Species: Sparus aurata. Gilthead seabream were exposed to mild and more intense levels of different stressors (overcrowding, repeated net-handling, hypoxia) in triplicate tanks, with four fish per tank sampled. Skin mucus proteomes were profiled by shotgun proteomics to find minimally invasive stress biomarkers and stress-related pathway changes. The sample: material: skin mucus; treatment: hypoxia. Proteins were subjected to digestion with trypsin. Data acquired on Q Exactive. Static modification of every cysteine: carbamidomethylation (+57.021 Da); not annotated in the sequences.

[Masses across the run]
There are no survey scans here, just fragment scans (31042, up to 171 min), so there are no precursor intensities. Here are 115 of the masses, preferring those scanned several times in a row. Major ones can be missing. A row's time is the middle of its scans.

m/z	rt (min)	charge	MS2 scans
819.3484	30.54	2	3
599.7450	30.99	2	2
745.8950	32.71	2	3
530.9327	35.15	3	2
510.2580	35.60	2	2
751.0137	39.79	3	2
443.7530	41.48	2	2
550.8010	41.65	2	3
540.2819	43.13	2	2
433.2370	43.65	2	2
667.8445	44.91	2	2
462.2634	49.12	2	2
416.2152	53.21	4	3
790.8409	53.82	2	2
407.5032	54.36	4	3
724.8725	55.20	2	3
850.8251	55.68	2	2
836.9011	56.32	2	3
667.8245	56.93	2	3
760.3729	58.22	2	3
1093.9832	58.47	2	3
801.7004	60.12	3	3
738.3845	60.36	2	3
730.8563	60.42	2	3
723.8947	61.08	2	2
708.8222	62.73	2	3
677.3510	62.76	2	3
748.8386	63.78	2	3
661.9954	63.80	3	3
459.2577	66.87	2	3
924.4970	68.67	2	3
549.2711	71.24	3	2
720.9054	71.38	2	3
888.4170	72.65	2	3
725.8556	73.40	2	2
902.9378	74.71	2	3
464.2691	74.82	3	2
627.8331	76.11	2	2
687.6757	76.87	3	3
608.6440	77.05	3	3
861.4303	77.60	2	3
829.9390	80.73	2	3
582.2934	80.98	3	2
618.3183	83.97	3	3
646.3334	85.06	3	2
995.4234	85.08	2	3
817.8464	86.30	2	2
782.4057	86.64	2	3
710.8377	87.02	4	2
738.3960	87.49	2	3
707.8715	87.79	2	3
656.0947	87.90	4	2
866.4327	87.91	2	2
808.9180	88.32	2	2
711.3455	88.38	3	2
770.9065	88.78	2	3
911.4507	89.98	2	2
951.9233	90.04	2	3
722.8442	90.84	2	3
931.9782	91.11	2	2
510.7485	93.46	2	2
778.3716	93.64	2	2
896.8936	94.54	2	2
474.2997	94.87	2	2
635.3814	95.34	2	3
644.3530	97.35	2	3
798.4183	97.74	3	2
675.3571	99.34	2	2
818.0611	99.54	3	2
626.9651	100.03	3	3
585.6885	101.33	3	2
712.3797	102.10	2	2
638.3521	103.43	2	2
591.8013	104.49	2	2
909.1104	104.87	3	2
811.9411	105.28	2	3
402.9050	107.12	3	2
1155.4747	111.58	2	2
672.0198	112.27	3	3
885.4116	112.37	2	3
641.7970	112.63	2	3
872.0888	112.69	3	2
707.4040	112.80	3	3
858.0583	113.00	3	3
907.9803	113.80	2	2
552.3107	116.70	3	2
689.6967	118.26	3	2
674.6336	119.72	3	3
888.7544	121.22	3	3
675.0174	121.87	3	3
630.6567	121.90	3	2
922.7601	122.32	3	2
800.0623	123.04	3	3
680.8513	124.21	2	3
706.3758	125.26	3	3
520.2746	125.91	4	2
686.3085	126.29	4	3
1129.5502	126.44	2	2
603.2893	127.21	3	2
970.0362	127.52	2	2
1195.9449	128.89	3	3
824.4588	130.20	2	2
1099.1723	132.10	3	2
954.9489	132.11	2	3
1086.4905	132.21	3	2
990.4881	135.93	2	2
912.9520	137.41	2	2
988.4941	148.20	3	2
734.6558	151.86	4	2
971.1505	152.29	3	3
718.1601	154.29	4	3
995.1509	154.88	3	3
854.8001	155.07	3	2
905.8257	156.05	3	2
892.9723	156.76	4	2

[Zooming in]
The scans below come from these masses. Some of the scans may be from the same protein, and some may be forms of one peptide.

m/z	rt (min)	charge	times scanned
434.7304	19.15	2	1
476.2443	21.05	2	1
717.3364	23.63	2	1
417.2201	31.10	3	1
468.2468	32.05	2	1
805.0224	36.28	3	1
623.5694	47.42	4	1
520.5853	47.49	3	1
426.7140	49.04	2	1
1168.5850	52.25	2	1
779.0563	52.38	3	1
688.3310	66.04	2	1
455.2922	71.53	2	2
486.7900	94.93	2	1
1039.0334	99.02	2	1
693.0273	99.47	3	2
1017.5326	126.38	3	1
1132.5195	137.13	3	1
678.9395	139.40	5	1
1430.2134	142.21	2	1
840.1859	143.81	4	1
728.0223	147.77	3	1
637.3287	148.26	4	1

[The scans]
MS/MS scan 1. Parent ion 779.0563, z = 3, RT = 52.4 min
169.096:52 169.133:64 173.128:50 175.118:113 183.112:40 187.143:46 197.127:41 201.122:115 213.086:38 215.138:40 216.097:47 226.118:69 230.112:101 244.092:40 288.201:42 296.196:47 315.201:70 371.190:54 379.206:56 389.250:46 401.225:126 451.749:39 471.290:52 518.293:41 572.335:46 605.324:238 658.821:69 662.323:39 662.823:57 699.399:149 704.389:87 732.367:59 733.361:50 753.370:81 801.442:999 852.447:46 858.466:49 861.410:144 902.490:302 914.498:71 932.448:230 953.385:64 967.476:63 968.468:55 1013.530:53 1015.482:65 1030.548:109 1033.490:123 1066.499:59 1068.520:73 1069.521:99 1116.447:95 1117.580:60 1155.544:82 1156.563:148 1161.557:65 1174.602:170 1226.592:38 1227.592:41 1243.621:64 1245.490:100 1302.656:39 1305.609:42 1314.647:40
Interpretation: KVGSVTCEATQGSQTPVSETLR - 99%
Marked peaks:
169.133 internal-PV-CO
173.128 internal-VT-CO
175.118 y(1)
183.112 internal-VT-H2O
187.143 internal-TL-CO
197.127 internal-PV
201.122 internal-VT
215.138 internal-TL
216.097 internal-SQ
230.112 internal-TQ
288.201 y(2)
389.250 y(3)
401.225 y(7) 2+
451.749 y(8) 2+
471.290 b(5)
518.293 y(4)
572.335 b(6)
605.324 y(5)
704.389 y(6)
732.367 b(7)
801.442 y(7)
861.410 b(8)
902.490 y(8)
932.448 b(9)
1013.530 y(9)-NH3
1015.482 b(10)-H2O
1030.548 y(9)
1033.490 b(10)
1117.580 y(10)
1161.557 b(11)
1174.602 y(11)
1302.656 y(12)
1305.609 b(13)

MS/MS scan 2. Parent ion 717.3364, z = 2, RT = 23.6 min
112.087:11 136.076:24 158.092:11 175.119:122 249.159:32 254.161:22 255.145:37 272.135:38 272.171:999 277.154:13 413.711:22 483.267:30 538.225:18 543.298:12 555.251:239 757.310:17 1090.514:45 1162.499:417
Interpretation: YIESDPADRDPR - 90%
Marked peaks:
112.087 imm R-NH3
136.076 imm Y
158.092 y(1)-NH3
175.119 y(1)
249.159 a(2)
254.161 y(2)-H2O
255.145 y(2)-NH3
272.135 internal-DR
272.171 y(2)
277.154 b(2)
413.711 y(7) 2+
543.298 y(4)
555.251 internal-PADRD
1162.499 b(10)

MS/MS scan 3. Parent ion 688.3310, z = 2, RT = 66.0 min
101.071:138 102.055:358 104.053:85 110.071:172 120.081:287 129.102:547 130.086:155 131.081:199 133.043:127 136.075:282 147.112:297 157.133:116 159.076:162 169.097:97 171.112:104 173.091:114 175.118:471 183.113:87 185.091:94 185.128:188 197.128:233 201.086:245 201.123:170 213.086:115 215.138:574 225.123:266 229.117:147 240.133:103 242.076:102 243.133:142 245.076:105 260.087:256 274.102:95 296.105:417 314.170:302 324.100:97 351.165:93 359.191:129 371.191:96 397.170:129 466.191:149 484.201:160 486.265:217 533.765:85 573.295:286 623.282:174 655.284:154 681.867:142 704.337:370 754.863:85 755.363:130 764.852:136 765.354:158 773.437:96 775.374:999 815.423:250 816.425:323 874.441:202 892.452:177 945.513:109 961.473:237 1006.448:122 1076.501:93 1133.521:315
Interpretation: ELGDSVAMSPVDR - 99%
Marked peaks:
102.055 a(1)
104.053 imm M
175.118 y(1)
215.138 a(2)
225.123 b(2)-H2O
242.076 internal-GDS-H2O
243.133 b(2)
260.087 internal-GDS
397.170 b(4)-H2O
484.201 b(5)-H2O
486.265 y(4)
573.295 y(5)
704.337 y(6)
775.374 y(7)
874.441 y(8)
961.473 y(9)
1076.501 y(10)
1133.521 y(11)

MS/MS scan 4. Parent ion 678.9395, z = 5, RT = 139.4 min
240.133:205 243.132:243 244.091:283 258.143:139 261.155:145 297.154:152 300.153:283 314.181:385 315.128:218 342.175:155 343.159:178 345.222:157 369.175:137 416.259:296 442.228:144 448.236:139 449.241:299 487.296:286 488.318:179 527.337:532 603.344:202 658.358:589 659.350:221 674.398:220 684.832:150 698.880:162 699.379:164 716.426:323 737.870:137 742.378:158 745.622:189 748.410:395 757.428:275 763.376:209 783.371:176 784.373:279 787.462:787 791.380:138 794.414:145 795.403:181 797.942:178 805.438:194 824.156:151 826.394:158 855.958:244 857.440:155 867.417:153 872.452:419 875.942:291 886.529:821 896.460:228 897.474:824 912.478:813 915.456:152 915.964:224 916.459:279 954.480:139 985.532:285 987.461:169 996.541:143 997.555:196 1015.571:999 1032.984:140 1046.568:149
Interpretation: VNEAYQHLFHMLGHSQQEQKLDVGNAAAVR - 90%
Marked peaks:
343.159 b(3)
345.222 y(3)
416.259 y(4)
487.296 y(5)
658.358 y(7)
757.428 y(8)
857.440 y(16) 2+
872.452 y(9)
954.480 y(18) 2+
985.532 y(10)

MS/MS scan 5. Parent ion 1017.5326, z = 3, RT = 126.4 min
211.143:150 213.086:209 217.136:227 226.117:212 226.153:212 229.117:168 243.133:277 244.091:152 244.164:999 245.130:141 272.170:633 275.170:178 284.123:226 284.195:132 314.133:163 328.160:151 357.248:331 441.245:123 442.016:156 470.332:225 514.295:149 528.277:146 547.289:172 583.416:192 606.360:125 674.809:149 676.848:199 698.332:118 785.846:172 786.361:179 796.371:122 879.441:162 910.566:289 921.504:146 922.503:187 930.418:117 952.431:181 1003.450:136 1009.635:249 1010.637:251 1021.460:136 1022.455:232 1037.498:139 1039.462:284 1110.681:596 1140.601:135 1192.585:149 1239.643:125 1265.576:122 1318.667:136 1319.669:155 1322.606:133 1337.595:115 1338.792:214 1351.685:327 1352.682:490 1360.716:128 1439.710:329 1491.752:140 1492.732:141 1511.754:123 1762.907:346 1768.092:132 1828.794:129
Interpretation: TTECSSTFKPLGSSAGTDITVNNVILLPK - 90%
Marked peaks:
226.153 y(2)-H2O
244.164 y(2)
314.133 b(3)-H2O
328.160 internal-VNN
357.248 y(3)
441.245 internal-NNVI
470.332 y(4)
583.416 y(5)
910.566 y(8)
1009.635 y(9)
1010.637 y(9) 13C
1021.460 b(20) 2+
1110.681 y(10)
1338.792 y(12)

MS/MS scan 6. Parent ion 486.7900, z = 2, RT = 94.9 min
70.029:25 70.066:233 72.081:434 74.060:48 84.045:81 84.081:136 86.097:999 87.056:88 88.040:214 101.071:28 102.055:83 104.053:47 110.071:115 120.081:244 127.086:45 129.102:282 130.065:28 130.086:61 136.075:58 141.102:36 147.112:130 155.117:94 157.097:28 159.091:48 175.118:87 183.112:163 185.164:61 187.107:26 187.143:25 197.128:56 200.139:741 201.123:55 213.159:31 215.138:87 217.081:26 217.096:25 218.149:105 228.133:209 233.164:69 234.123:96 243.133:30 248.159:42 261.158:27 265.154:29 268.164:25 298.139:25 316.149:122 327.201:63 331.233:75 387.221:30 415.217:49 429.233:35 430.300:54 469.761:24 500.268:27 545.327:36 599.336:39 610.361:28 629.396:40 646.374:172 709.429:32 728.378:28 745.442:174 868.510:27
Interpretation: NLVTDVLAK - 99%
Marked peaks:
72.081 imm V
74.060 imm T
84.081 imm K-NH3
86.097 imm L/I
87.056 a(1)
88.040 imm D
129.102 y(1)-H2O
130.086 y(1)-NH3
147.112 y(1)
185.164 internal-LV-CO
200.139 a(2)
201.123 y(2)-NH3
213.159 internal-LV
217.081 internal-TD
218.149 y(2)
228.133 b(2)
298.139 internal-VTD-H2O
316.149 internal-VTD
327.201 b(3)
331.233 y(3)
415.217 internal-VTDV
429.233 internal-LVTD
430.300 y(4)
545.327 y(5)
646.374 y(6)
745.442 y(7)

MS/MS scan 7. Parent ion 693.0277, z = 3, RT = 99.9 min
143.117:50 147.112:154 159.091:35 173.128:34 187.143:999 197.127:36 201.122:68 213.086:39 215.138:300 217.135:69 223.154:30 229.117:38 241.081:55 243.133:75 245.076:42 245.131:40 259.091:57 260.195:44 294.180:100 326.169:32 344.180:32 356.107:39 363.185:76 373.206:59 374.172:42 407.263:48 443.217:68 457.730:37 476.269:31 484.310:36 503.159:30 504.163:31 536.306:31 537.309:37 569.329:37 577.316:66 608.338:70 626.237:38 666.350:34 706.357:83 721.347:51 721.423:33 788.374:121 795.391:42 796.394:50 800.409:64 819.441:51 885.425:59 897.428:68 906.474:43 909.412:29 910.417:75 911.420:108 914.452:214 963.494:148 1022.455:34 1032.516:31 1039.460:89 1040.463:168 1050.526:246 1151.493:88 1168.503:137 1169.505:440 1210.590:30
Interpretation: KLELSDNNLSGSLETLSEK - 99%
Marked peaks:
147.112 y(1)
326.169 internal-LET-H2O
344.180 internal-LET
363.185 y(3)
457.730 b(8) 2+
476.269 y(4)
484.310 b(4)
577.316 y(5)
706.357 y(6)
788.374 y(15)-H2O 2+
800.409 b(7)
819.441 y(7)
897.428 b(8)-NH3
906.474 y(8)
914.452 b(8)
963.494 y(9)
1032.516 y(10)-H2O
1050.526 y(10)

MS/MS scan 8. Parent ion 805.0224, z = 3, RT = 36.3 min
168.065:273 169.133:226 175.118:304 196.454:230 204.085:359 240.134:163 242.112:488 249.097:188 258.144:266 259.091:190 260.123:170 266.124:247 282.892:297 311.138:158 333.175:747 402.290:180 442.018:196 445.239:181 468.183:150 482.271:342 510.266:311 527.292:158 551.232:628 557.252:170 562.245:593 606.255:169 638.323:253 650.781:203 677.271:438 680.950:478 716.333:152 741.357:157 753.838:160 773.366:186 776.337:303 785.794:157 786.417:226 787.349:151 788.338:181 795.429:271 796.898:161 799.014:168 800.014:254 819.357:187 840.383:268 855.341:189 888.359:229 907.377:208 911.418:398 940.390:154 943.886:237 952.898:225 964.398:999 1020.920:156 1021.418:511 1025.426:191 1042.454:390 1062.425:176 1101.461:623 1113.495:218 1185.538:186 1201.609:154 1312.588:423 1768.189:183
Interpretation: ASTLHQSDAMAAQHGMVDGGDGEK - 99%
Marked peaks:
242.112 b(3)-H2O
258.144 y(2)-H2O
260.123 b(3)
266.124 internal-HQ
333.175 y(3)
468.183 internal-HQSD
482.271 a(5)
510.266 b(5)
551.232 y(11) 2+
557.252 b(11) 2+
562.245 y(6)
606.255 y(12)-H2O 2+
638.323 b(6)
650.781 y(13) 2+
677.271 y(7)
753.838 b(15) 2+
776.337 y(8)
799.014 parent-H2O 3+
819.357 b(16) 2+
840.383 b(8)
888.359 y(18) 2+
907.377 y(9)
911.418 b(9)
943.886 y(19)-NH3 2+
964.398 y(10)
1020.920 y(20) 2+
1025.426 b(10)-NH3
1042.454 b(10)
1101.461 y(11)
1113.495 b(11)
1312.588 b(13)

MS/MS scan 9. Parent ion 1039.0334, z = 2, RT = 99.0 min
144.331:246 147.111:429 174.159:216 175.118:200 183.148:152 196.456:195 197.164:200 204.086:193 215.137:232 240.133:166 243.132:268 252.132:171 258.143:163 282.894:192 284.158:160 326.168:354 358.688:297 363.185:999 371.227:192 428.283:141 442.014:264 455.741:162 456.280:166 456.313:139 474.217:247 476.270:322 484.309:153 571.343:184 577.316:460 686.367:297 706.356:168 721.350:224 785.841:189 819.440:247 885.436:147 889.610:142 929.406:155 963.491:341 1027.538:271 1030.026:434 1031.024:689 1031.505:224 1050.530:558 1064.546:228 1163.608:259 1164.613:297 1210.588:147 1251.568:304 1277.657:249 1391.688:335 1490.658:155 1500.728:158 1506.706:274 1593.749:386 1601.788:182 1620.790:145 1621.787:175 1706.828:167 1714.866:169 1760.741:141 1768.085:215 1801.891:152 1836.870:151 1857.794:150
The same neutral mass as scan 7, in a different charge state. Recurring here: scan 7's y(1), y(3), y(4), y(5), y(6), y(7), y(9) and y(10).
Interpretation: KLELSDNNLSGSLETLSEK - 99%
Marked peaks:
147.111 y(1)
215.137 internal-TL
243.132 internal-LE
258.143 y(2)-H2O
363.185 y(3)
371.227 b(3)
456.313 a(4)
476.270 y(4)
484.309 b(4)
571.343 b(5)
577.316 y(5)
686.367 b(6)
706.356 y(6)
819.440 y(7)
963.491 y(9)
1027.538 b(9)
1030.026 parent-H2O 2+
1050.530 y(10)
1163.608 y(11)
1164.613 y(11) 13C
1277.657 y(12)
1391.688 y(13)
1500.728 b(14)
1506.706 y(14)
1593.749 y(15)
1601.788 b(15)
1706.828 y(16)
1714.866 b(16)
1801.891 b(17)

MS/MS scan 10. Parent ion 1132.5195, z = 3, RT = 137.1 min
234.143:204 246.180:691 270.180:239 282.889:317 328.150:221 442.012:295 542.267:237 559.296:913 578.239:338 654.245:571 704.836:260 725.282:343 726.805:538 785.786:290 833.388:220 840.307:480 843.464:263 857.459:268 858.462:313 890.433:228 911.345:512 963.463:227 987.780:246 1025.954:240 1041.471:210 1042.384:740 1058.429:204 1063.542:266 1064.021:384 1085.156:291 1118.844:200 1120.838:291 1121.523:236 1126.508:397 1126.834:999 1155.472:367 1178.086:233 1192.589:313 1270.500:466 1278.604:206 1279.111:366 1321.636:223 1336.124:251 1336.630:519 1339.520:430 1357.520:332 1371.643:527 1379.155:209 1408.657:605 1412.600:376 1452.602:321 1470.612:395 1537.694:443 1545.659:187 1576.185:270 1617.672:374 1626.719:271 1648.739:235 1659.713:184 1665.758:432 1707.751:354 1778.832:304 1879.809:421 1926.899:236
Interpretation: (ac)-TSDGNHADAMLDSLFIQESEEGYRNPTEVK - 99%
Marked peaks:
246.180 y(2)
328.150 internal-PTE
578.239 b(11) 2+
654.245 b(6)
704.836 y(12) 2+
725.282 b(7)
726.805 b(14)-H2O 2+
833.388 y(14) 2+
840.307 b(8)
843.464 y(7)
911.345 b(9)
963.463 y(16) 2+
1042.384 b(10)
1063.542 y(9)
1126.508 parent-H2O 3+
1126.834 parent-NH3 3+
1155.472 b(11)
1192.589 y(10)
1270.500 b(12)
1278.604 y(22) 2+
1279.111 y(22) 2+ 13C
1321.636 y(11)
1336.124 y(23) 2+
1336.630 y(23) 2+ 13C
1339.520 b(13)-H2O
1357.520 b(13)
1371.643 y(24) 2+
1408.657 y(12)
1452.602 b(14)-H2O
1470.612 b(14)
1537.694 y(13)
1617.672 b(15)
1626.719 y(29) 2+
1648.739 y(14)-NH3
1665.758 y(14)
1778.832 y(15)

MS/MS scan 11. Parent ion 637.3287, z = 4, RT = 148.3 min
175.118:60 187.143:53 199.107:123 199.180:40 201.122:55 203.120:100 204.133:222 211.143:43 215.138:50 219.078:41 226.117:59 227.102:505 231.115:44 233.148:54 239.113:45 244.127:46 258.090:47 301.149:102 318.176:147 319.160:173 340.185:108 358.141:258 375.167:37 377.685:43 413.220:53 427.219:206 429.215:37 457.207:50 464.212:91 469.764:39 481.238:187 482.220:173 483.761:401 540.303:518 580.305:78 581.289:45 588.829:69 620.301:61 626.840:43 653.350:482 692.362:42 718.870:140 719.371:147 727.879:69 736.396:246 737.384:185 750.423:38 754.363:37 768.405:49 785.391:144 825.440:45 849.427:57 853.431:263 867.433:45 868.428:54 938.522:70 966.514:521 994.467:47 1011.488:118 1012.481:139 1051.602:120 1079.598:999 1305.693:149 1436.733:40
Interpretation: THLRDMVILPEMVGSMVGVYNGK - 99%
Marked peaks:
199.107 internal-PE-CO
203.120 internal-MV-CO
204.133 y(2)
211.143 internal-LP
219.078 internal-SM
226.117 internal-VGS-H2O
227.102 internal-PE
231.115 internal-MV
239.113 b(2)
244.127 internal-VGS
301.149 y(3)-NH3
318.176 y(3)
340.185 internal-LPE
358.141 internal-PEM
375.167 internal-MVGS
377.685 b(6) 2+
427.219 b(7) 2+
457.207 internal-PEMV
464.212 y(4)-NH3
481.238 y(4)
483.761 b(8) 2+
540.303 b(9) 2+
580.305 y(5)
588.829 b(10) 2+
620.301 y(6)-NH3
653.350 b(11) 2+
718.870 b(12) 2+
719.371 y(7)-NH3
736.396 y(7)
754.363 b(6)
768.405 b(13) 2+
825.440 a(7)
849.427 parent 3+
853.431 b(7)
867.433 y(8)
938.522 a(8)
966.514 b(8)
994.467 y(10)-NH3
1011.488 y(10)
1051.602 a(9)
1079.598 b(9)
1305.693 b(11)
1436.733 b(12)

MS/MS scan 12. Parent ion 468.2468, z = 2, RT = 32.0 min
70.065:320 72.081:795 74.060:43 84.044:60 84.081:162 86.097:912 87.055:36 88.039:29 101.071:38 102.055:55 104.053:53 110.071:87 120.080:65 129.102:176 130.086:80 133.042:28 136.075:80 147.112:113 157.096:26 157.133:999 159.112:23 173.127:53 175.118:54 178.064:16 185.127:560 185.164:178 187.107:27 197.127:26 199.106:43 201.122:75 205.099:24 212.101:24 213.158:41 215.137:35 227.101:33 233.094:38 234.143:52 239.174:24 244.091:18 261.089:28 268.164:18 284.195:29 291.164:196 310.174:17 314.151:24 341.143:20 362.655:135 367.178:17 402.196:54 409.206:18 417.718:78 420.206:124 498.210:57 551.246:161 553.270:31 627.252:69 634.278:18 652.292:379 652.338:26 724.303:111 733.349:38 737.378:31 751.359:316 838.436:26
Interpretation: ALVTMEGSK - 99%
Marked peaks:
72.081 imm V
74.060 imm T
84.044 imm E-H2O
84.081 imm K-NH3
86.097 imm L/I
102.055 imm E
104.053 imm M
129.102 y(1)-H2O
130.086 y(1)-NH3
147.112 y(1)
157.133 a(2)
173.127 internal-VT-CO
185.127 b(2)
185.164 internal-LV-CO
201.122 internal-VT
205.099 internal-TM-CO
213.158 internal-LV
233.094 internal-TM
234.143 y(2)
261.089 internal-ME
284.195 b(3)
291.164 y(3)
367.178 y(7)-H2O 2+
402.196 y(4)-H2O
420.206 y(4)
551.246 y(5)
634.278 y(6)-H2O
652.292 y(6)
733.349 y(7)-H2O
751.359 y(7)

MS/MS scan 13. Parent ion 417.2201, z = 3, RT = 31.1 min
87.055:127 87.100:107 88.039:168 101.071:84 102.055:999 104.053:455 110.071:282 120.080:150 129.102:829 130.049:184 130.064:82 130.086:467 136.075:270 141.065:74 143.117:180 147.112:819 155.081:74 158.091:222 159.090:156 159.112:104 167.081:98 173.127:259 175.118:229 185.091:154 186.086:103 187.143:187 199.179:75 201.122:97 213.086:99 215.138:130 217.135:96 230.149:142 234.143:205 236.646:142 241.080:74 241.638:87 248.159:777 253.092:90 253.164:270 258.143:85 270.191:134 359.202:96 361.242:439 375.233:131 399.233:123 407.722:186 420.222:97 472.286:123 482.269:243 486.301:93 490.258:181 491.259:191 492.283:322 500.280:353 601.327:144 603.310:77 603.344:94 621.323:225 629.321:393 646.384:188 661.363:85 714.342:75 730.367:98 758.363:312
Interpretation: LRETEEMLTK - 99%
Marked peaks:
102.055 imm E
104.053 imm M
129.102 y(1)-H2O
130.086 y(1)-NH3
147.112 y(1)
187.143 internal-LT-CO
215.138 internal-LT
230.149 y(2)-H2O
241.638 b(4)-H2O 2+
248.159 y(2)
253.164 b(2)-NH3
270.191 b(2)
361.242 y(3)
399.233 b(3)
472.286 a(4)
482.269 b(4)-H2O
492.283 y(4)
500.280 b(4)
601.327 a(5)
603.310 y(5)-H2O
621.323 y(5)
629.321 b(5)
730.367 a(6)
758.363 b(6)

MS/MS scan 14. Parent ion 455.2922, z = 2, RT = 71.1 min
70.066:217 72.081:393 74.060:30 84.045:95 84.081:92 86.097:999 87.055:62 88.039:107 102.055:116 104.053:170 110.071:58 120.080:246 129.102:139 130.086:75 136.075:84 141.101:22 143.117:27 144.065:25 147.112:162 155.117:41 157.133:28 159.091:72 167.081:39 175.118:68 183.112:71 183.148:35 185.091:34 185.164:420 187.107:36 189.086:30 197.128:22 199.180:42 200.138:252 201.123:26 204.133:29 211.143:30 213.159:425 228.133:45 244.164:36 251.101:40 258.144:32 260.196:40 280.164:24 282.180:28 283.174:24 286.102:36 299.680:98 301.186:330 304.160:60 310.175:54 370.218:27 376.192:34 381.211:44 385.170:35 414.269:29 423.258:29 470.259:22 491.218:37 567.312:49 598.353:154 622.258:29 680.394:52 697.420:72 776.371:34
Interpretation: IVVPSLPGK - 99%
Marked peaks:
70.066 imm P
72.081 imm V
84.081 imm K-NH3
86.097 imm L/I
129.102 y(1)-H2O
130.086 y(1)-NH3
147.112 y(1)
167.081 internal-PS-H2O
183.112 internal-SL-H2O
183.148 internal-LP-CO
185.091 internal-PS
185.164 a(2)
187.107 y(2)-NH3
197.128 internal-VP
201.123 internal-SL
204.133 y(2)
211.143 internal-LP
213.159 b(2)
283.174 y(3)-H2O
299.680 y(6) 2+
301.186 y(3)
414.269 y(4)
598.353 y(6)
680.394 y(7)-NH3
697.420 y(7)

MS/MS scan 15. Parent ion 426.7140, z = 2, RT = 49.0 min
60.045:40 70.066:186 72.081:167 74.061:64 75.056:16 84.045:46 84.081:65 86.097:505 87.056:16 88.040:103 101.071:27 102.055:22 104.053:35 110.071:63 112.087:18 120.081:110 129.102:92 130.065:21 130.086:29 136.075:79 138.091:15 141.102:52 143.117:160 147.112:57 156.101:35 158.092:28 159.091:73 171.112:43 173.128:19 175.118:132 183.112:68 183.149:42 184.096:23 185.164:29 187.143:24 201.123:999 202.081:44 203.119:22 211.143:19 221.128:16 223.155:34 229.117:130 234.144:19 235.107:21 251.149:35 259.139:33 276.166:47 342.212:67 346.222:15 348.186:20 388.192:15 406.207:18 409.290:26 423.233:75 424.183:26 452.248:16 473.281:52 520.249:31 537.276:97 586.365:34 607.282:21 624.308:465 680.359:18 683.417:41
Interpretation: DLSNFTR - 85%
Marked peaks:
60.045 imm S
74.061 imm T
86.097 imm L/I
87.056 imm N
88.040 a(1)
112.087 imm R-NH3
120.081 imm F
158.092 y(1)-NH3
175.118 y(1)
201.123 a(2)
202.081 internal-SN
229.117 b(2)
259.139 y(2)-NH3
276.166 y(2)
406.207 y(3)-NH3
423.233 y(3)
520.249 y(4)-NH3
537.276 y(4)
607.282 y(5)-NH3
624.308 y(5)

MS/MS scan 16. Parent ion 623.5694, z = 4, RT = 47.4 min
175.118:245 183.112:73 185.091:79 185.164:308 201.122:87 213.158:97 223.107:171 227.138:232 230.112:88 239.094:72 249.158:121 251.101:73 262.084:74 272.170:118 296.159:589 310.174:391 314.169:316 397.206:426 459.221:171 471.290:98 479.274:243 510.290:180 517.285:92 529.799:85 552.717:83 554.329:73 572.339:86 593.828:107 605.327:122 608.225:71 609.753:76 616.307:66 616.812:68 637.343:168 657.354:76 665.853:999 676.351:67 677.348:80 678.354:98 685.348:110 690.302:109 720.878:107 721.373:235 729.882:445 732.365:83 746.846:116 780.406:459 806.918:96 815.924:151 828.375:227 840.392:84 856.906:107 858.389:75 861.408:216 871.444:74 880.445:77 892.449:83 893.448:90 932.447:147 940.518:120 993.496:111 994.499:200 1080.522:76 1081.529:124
Against scan 1, this peptide measures about 156.10 Da heavier. Recurring here: that scan's b(5), b(6), b(7), b(8), b(9) and y(1). Shifted by that mass, divided by the ion's charge: scan 1's y(7) 2+ to 479.274 (y(8) 2+ here), y(8) 2+ to 529.799 (y(9) 2+ here).
Interpretation: KVGSVTCEATQGSQTPVSETLRR - 99%
Marked peaks:
175.118 y(1)
183.112 internal-VT-H2O
201.122 internal-VT
230.112 internal-TQ
262.084 internal-TC
471.290 b(5)
479.274 y(8) 2+
529.799 y(9) 2+
554.329 b(6)-H2O
572.339 b(6)
593.828 y(10) 2+
637.343 y(11) 2+
665.853 y(12) 2+
720.878 y(13)-H2O 2+
721.373 y(13)-NH3 2+
729.882 y(13) 2+
732.365 b(7)
780.406 y(14) 2+
806.918 y(15)-H2O 2+
815.924 y(15) 2+
856.906 b(17)-H2O 2+
861.408 b(8)
871.444 y(16)-H2O 2+
880.445 y(16) 2+
932.447 b(9)
940.518 y(8)-NH3

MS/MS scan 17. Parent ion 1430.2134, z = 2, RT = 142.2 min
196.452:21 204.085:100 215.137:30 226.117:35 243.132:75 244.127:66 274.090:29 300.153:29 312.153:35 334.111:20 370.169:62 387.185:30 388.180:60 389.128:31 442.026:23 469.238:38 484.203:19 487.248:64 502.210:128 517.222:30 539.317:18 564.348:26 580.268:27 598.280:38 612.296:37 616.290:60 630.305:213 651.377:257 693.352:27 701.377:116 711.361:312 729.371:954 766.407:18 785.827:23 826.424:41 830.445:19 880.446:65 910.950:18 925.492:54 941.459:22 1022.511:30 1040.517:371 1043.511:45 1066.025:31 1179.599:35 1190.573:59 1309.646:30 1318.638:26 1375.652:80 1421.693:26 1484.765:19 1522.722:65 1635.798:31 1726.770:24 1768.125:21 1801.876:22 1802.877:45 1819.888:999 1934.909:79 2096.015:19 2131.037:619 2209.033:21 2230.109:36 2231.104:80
Interpretation: IEGSDKVPVDPSLFGQFYGGDSYIIR - 99%
Marked peaks:
215.137 a(2)
243.132 b(2)
244.127 internal-DK
300.153 b(3)
312.153 internal-PVD
387.185 b(4)
388.180 internal-GSDK
389.128 internal-EGSD
484.203 b(5)-H2O
502.210 b(5)
564.348 y(4)
612.296 b(6)-H2O
630.305 b(6)
651.377 y(5)
701.377 a(7)
711.361 b(7)-H2O
729.371 b(7)
766.407 y(6)
826.424 b(8)
880.446 y(8)
925.492 b(9)
1022.511 b(10)-H2O
1040.517 b(10)
1043.511 y(9)
1066.025 y(19) 2+
1179.599 y(21) 2+
1190.573 y(10)
1318.638 y(11)
1375.652 y(12)
1421.693 parent-NH3 2+
1484.765 b(14)
1522.722 y(13)
1635.798 y(14)
1801.876 y(16)-H2O
1802.877 y(16)-NH3
1819.888 y(16)
1934.909 y(17)
2131.037 y(19)
2209.033 b(21)
2230.109 y(20)
2231.104 y(20) 13C

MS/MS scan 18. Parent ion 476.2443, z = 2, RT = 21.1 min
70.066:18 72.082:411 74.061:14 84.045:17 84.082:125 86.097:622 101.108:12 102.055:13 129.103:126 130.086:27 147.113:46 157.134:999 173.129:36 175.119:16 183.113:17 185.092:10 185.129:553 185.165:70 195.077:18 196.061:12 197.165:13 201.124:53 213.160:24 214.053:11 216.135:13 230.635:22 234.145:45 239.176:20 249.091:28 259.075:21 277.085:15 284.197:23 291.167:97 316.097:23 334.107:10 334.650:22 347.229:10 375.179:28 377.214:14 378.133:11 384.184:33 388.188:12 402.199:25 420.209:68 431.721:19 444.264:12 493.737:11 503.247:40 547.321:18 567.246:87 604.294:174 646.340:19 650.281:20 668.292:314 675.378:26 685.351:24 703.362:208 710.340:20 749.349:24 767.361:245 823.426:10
Compared with scan 12, this peptide measures about 16.00 Da heavier. Shared peaks include scan 12's b(2), b(3), y(1), y(2), y(3) and y(4). Moved by the same mass: scan 12's y(5) to 567.246, y(6) to 668.292, y(7) to 767.361.
Interpretation: ALVTM(ox)EGSK - 99%
Marked peaks:
72.082 imm V
74.061 imm T
84.045 imm E-H2O
84.082 imm K-NH3
86.097 imm L/I
101.108 imm K
102.055 imm E
129.103 y(1)-H2O
130.086 y(1)-NH3
147.113 y(1)
157.134 a(2)
173.129 internal-VT-CO
183.113 internal-VT-H2O
185.129 b(2)
185.165 internal-LV-CO
201.124 internal-VT
213.160 internal-LV
216.135 y(2)-H2O
234.145 y(2)
249.091 internal-TM(ox)
259.075 internal-M(ox)E-H2O
277.085 internal-M(ox)E
284.197 b(3)
291.167 y(3)
316.097 internal-M(ox)EG-H2O
334.107 internal-M(ox)EG
334.650 y(6) 2+
375.179 y(7)-H2O 2+
378.133 internal-TM(ox)E
384.184 y(7) 2+
402.199 y(4)-H2O
420.209 y(4)
431.721 y(8)-H2O 2+
503.247 y(5)-CH4SO
567.246 y(5)
604.294 y(6)-CH4SO
650.281 y(6)-H2O
668.292 y(6)
703.362 y(7)-CH4SO
749.349 y(7)-H2O
767.361 y(7)

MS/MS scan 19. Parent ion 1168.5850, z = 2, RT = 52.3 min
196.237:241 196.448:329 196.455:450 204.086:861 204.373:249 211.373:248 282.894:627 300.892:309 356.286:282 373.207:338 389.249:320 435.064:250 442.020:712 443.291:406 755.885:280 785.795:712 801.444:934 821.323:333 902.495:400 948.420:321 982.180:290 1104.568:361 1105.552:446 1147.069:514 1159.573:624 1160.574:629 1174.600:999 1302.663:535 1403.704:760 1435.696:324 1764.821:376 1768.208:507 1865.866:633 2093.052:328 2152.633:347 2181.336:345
Interpretation: KVGSVTCEATQGSQTPVSETLR isolated at M+1 - 90%
Marked peaks:
389.249 y(3)
801.444 y(7)
902.495 y(8)
1159.573 parent-NH3 2+
1174.600 y(11)
1302.663 y(12)
1403.704 y(13)

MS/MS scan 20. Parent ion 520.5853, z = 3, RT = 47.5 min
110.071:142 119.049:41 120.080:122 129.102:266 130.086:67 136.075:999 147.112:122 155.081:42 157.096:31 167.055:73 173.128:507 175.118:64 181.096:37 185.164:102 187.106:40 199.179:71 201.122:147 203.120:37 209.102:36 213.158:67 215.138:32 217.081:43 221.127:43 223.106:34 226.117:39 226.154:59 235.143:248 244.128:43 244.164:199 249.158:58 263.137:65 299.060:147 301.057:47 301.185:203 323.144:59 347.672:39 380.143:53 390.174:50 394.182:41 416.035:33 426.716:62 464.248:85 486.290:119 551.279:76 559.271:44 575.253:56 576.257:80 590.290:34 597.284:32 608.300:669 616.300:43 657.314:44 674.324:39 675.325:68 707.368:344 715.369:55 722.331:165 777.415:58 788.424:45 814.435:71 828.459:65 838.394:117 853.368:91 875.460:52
Interpretation: VDKSEYMVGSYGPK - 99%
Marked peaks:
129.102 y(1)-H2O
130.086 y(1)-NH3
136.075 imm Y
147.112 y(1)
155.081 internal-GP
157.096 internal-VG
187.106 a(2)
217.081 internal-SE
226.154 y(2)-H2O
244.128 internal-DK
244.164 y(2)
301.185 y(3)
380.143 internal-SEY
464.248 y(4)
551.279 y(5)
559.271 b(5)
590.290 y(6)-H2O
608.300 y(6)
707.368 y(7)
722.331 b(6)
853.368 b(7)

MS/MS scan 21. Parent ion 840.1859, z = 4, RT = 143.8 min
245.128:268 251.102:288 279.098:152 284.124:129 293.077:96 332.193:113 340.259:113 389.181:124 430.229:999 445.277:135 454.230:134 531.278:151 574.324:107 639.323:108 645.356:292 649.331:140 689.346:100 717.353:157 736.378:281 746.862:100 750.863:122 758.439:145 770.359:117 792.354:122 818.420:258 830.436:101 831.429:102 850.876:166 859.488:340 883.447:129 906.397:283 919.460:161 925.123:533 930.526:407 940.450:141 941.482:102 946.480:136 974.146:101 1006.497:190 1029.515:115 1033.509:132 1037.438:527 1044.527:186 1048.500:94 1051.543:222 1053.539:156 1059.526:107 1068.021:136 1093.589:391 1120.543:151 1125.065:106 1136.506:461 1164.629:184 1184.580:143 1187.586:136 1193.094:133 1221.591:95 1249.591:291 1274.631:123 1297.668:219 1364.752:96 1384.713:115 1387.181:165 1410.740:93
Interpretation: IIIPFPQYHLTAEIIDDKLVMNCTTPGEK isolated at M+1 - 98%
Marked peaks:
284.124 internal-PGE
340.259 b(3)
389.181 internal-PQY
430.229 y(4)
531.278 y(5)
639.323 internal-PQYHL
689.346 y(12) 2+
746.862 y(13) 2+
770.359 internal-PFPQYH
792.354 y(7)
906.397 y(8)
925.123 y(24) 3+
974.146 y(25) 3+
1006.497 y(26) 3+
1037.438 y(9)
1068.021 y(19) 2+
1136.506 y(10)
1184.580 y(21)-NH3 2+
1193.094 y(21) 2+
1249.591 y(11)
1274.631 y(22) 2+
1387.181 y(24) 2+

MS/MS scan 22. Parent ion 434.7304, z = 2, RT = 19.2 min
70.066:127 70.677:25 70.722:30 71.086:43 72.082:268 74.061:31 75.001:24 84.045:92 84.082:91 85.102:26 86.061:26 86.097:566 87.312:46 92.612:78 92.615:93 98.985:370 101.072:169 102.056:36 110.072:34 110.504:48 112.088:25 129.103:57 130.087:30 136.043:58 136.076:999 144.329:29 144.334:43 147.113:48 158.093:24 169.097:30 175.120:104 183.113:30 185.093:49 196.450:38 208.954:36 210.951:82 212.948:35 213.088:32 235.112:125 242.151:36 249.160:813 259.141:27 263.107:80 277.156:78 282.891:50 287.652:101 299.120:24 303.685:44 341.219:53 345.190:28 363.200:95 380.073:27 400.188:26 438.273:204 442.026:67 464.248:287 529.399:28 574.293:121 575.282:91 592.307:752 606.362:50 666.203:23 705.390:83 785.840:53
Interpretation: YIQTSTR - 99%
Marked peaks:
74.061 imm T
84.045 imm Q-NH3
86.097 imm L/I
101.072 imm Q
112.088 imm R-NH3
136.076 imm Y
158.093 y(1)-NH3
175.120 y(1)
242.151 internal-IQ
249.160 a(2)
277.156 b(2)
287.652 y(5)-H2O 2+
345.190 y(3)-H2O
363.200 y(3)
464.248 y(4)
574.293 y(5)-H2O
575.282 b(5)-H2O
592.307 y(5)
705.390 y(6)

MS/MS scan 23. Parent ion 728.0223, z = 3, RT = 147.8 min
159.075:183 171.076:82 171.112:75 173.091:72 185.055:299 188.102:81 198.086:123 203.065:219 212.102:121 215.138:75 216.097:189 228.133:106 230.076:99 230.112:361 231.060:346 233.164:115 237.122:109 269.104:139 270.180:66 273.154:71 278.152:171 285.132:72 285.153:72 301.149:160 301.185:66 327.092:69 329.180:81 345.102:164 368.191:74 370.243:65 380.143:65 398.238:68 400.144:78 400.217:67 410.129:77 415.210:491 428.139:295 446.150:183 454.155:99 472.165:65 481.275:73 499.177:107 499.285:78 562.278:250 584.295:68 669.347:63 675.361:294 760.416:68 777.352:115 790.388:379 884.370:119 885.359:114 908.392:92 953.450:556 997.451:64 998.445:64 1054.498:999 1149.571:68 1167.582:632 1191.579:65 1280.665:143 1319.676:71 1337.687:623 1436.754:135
Interpretation: DDNTATGAVGLLTYDLFHMK - 99%
Marked peaks:
159.075 internal-TG
171.112 internal-AV
173.091 internal-TA
188.102 internal-NT-CO
198.086 internal-NT-H2O
203.065 a(2)
212.102 internal-ATG-H2O
215.138 internal-LT
216.097 internal-NT
228.133 internal-GAV
230.076 internal-DN
230.112 internal-ATG
231.060 b(2)
269.104 internal-HM
270.180 internal-VGL
278.152 y(2)
285.132 internal-FH
285.153 internal-GAVG
301.149 internal-ATGA
327.092 b(3)-H2O
329.180 internal-TGAV
345.102 b(3)
380.143 internal-TYD
415.210 y(3)
428.139 b(4)-H2O
446.150 b(4)
499.177 b(5)-H2O
562.278 y(4)
584.295 y(9) 2+
669.347 y(11) 2+
675.361 y(5)
790.388 y(6)
884.370 b(10)-H2O
885.359 b(10)-NH3
953.450 y(7)
997.451 b(11)-H2O
998.445 b(11)-NH3
1054.498 y(8)
1149.571 y(9)-H2O
1167.582 y(9)
1280.665 y(10)
1319.676 y(11)-H2O
1337.687 y(11)
1436.754 y(12)

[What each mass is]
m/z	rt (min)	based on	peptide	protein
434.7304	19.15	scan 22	YIQTSTR	ARHGDIA
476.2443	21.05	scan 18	ALVTM(ox)EGSK	FABP6
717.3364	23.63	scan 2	YIESDPADRDPR	GSN
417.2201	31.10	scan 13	LRETEEMLTK	Charged multivesicular body protein 4Bb (A0A671VWL8)
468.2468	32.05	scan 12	ALVTMEGSK	FABP6
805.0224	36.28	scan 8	ASTLHQSDAMAAQHGMVDGGDGEK	GSN
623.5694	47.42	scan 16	KVGSVTCEATQGSQTPVSETLRR	Ig-like domain-containing protein (A0A671TI55)
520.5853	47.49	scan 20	VDKSEYMVGSYGPK	ARHGDIA
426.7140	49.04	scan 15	DLSNFTR	Bryoporin-like (A0A671XS76)
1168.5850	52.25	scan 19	KVGSVTCEATQGSQTPVSETLR isolated at M+1	Ig-like domain-containing protein (A0A671TI55)
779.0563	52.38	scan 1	KVGSVTCEATQGSQTPVSETLR	Ig-like domain-containing protein (A0A671TI55)
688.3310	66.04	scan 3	ELGDSVAMSPVDR	NUP155
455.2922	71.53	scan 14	IVVPSLPGK	SNX12
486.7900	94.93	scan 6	NLVTDVLAK	REEP5
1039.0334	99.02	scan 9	KLELSDNNLSGSLETLSEK	ANP32E
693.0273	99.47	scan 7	KLELSDNNLSGSLETLSEK	ANP32E
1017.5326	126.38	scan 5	TTECSSTFKPLGSSAGTDITVNNVILLPK	SMU1
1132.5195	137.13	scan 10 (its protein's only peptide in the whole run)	(ac)-TSDGNHADAMLDSLFIQESEEGYRNPTEVK	TNNI3K (rests on one peptide)
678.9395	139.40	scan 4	VNEAYQHLFHMLGHSQQEQKLDVGNAAAVR	SERPINA4
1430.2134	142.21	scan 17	IEGSDKVPVDPSLFGQFYGGDSYIIR	GSN
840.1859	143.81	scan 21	IIIPFPQYHLTAEIIDDKLVMNCTTPGEK isolated at M+1	FABP6
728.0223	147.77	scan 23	DDNTATGAVGLLTYDLFHMK	Bryoporin-like (A0A671XS76)
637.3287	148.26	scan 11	THLRDMVILPEMVGSMVGVYNGK	RPS15

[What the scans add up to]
- Scans 1, 16 and 19: 2 peptides of Ig-like domain-containing protein (A0A671TI55). These scans cover residues 231-253 of its 259 residues.
- Scans 2, 8 and 17: 3 peptides of Gelsolin (GSN, A0A671U3D8). These scans cover residues 429-452, 457-482 and 734-745 of its 784 residues.
- Scans 12, 18 and 21: 2 peptides of Fatty acid binding protein 6 (FABP6, A0A671UIH7). These scans cover residues 77-114 of its 125 residues.
- Scans 15 and 23: 2 peptides of Bryoporin-like (LOC115574957, A0A671XS76). These scans cover residues 64-83 and 132-138 of its 177 residues.
- Scans 20 and 22: 2 peptides of Rho GDP-dissociation inhibitor 1 (ARHGDIA, A0A671YPH1). These scans cover residues 128-134 and 139-152 of its 204 residues.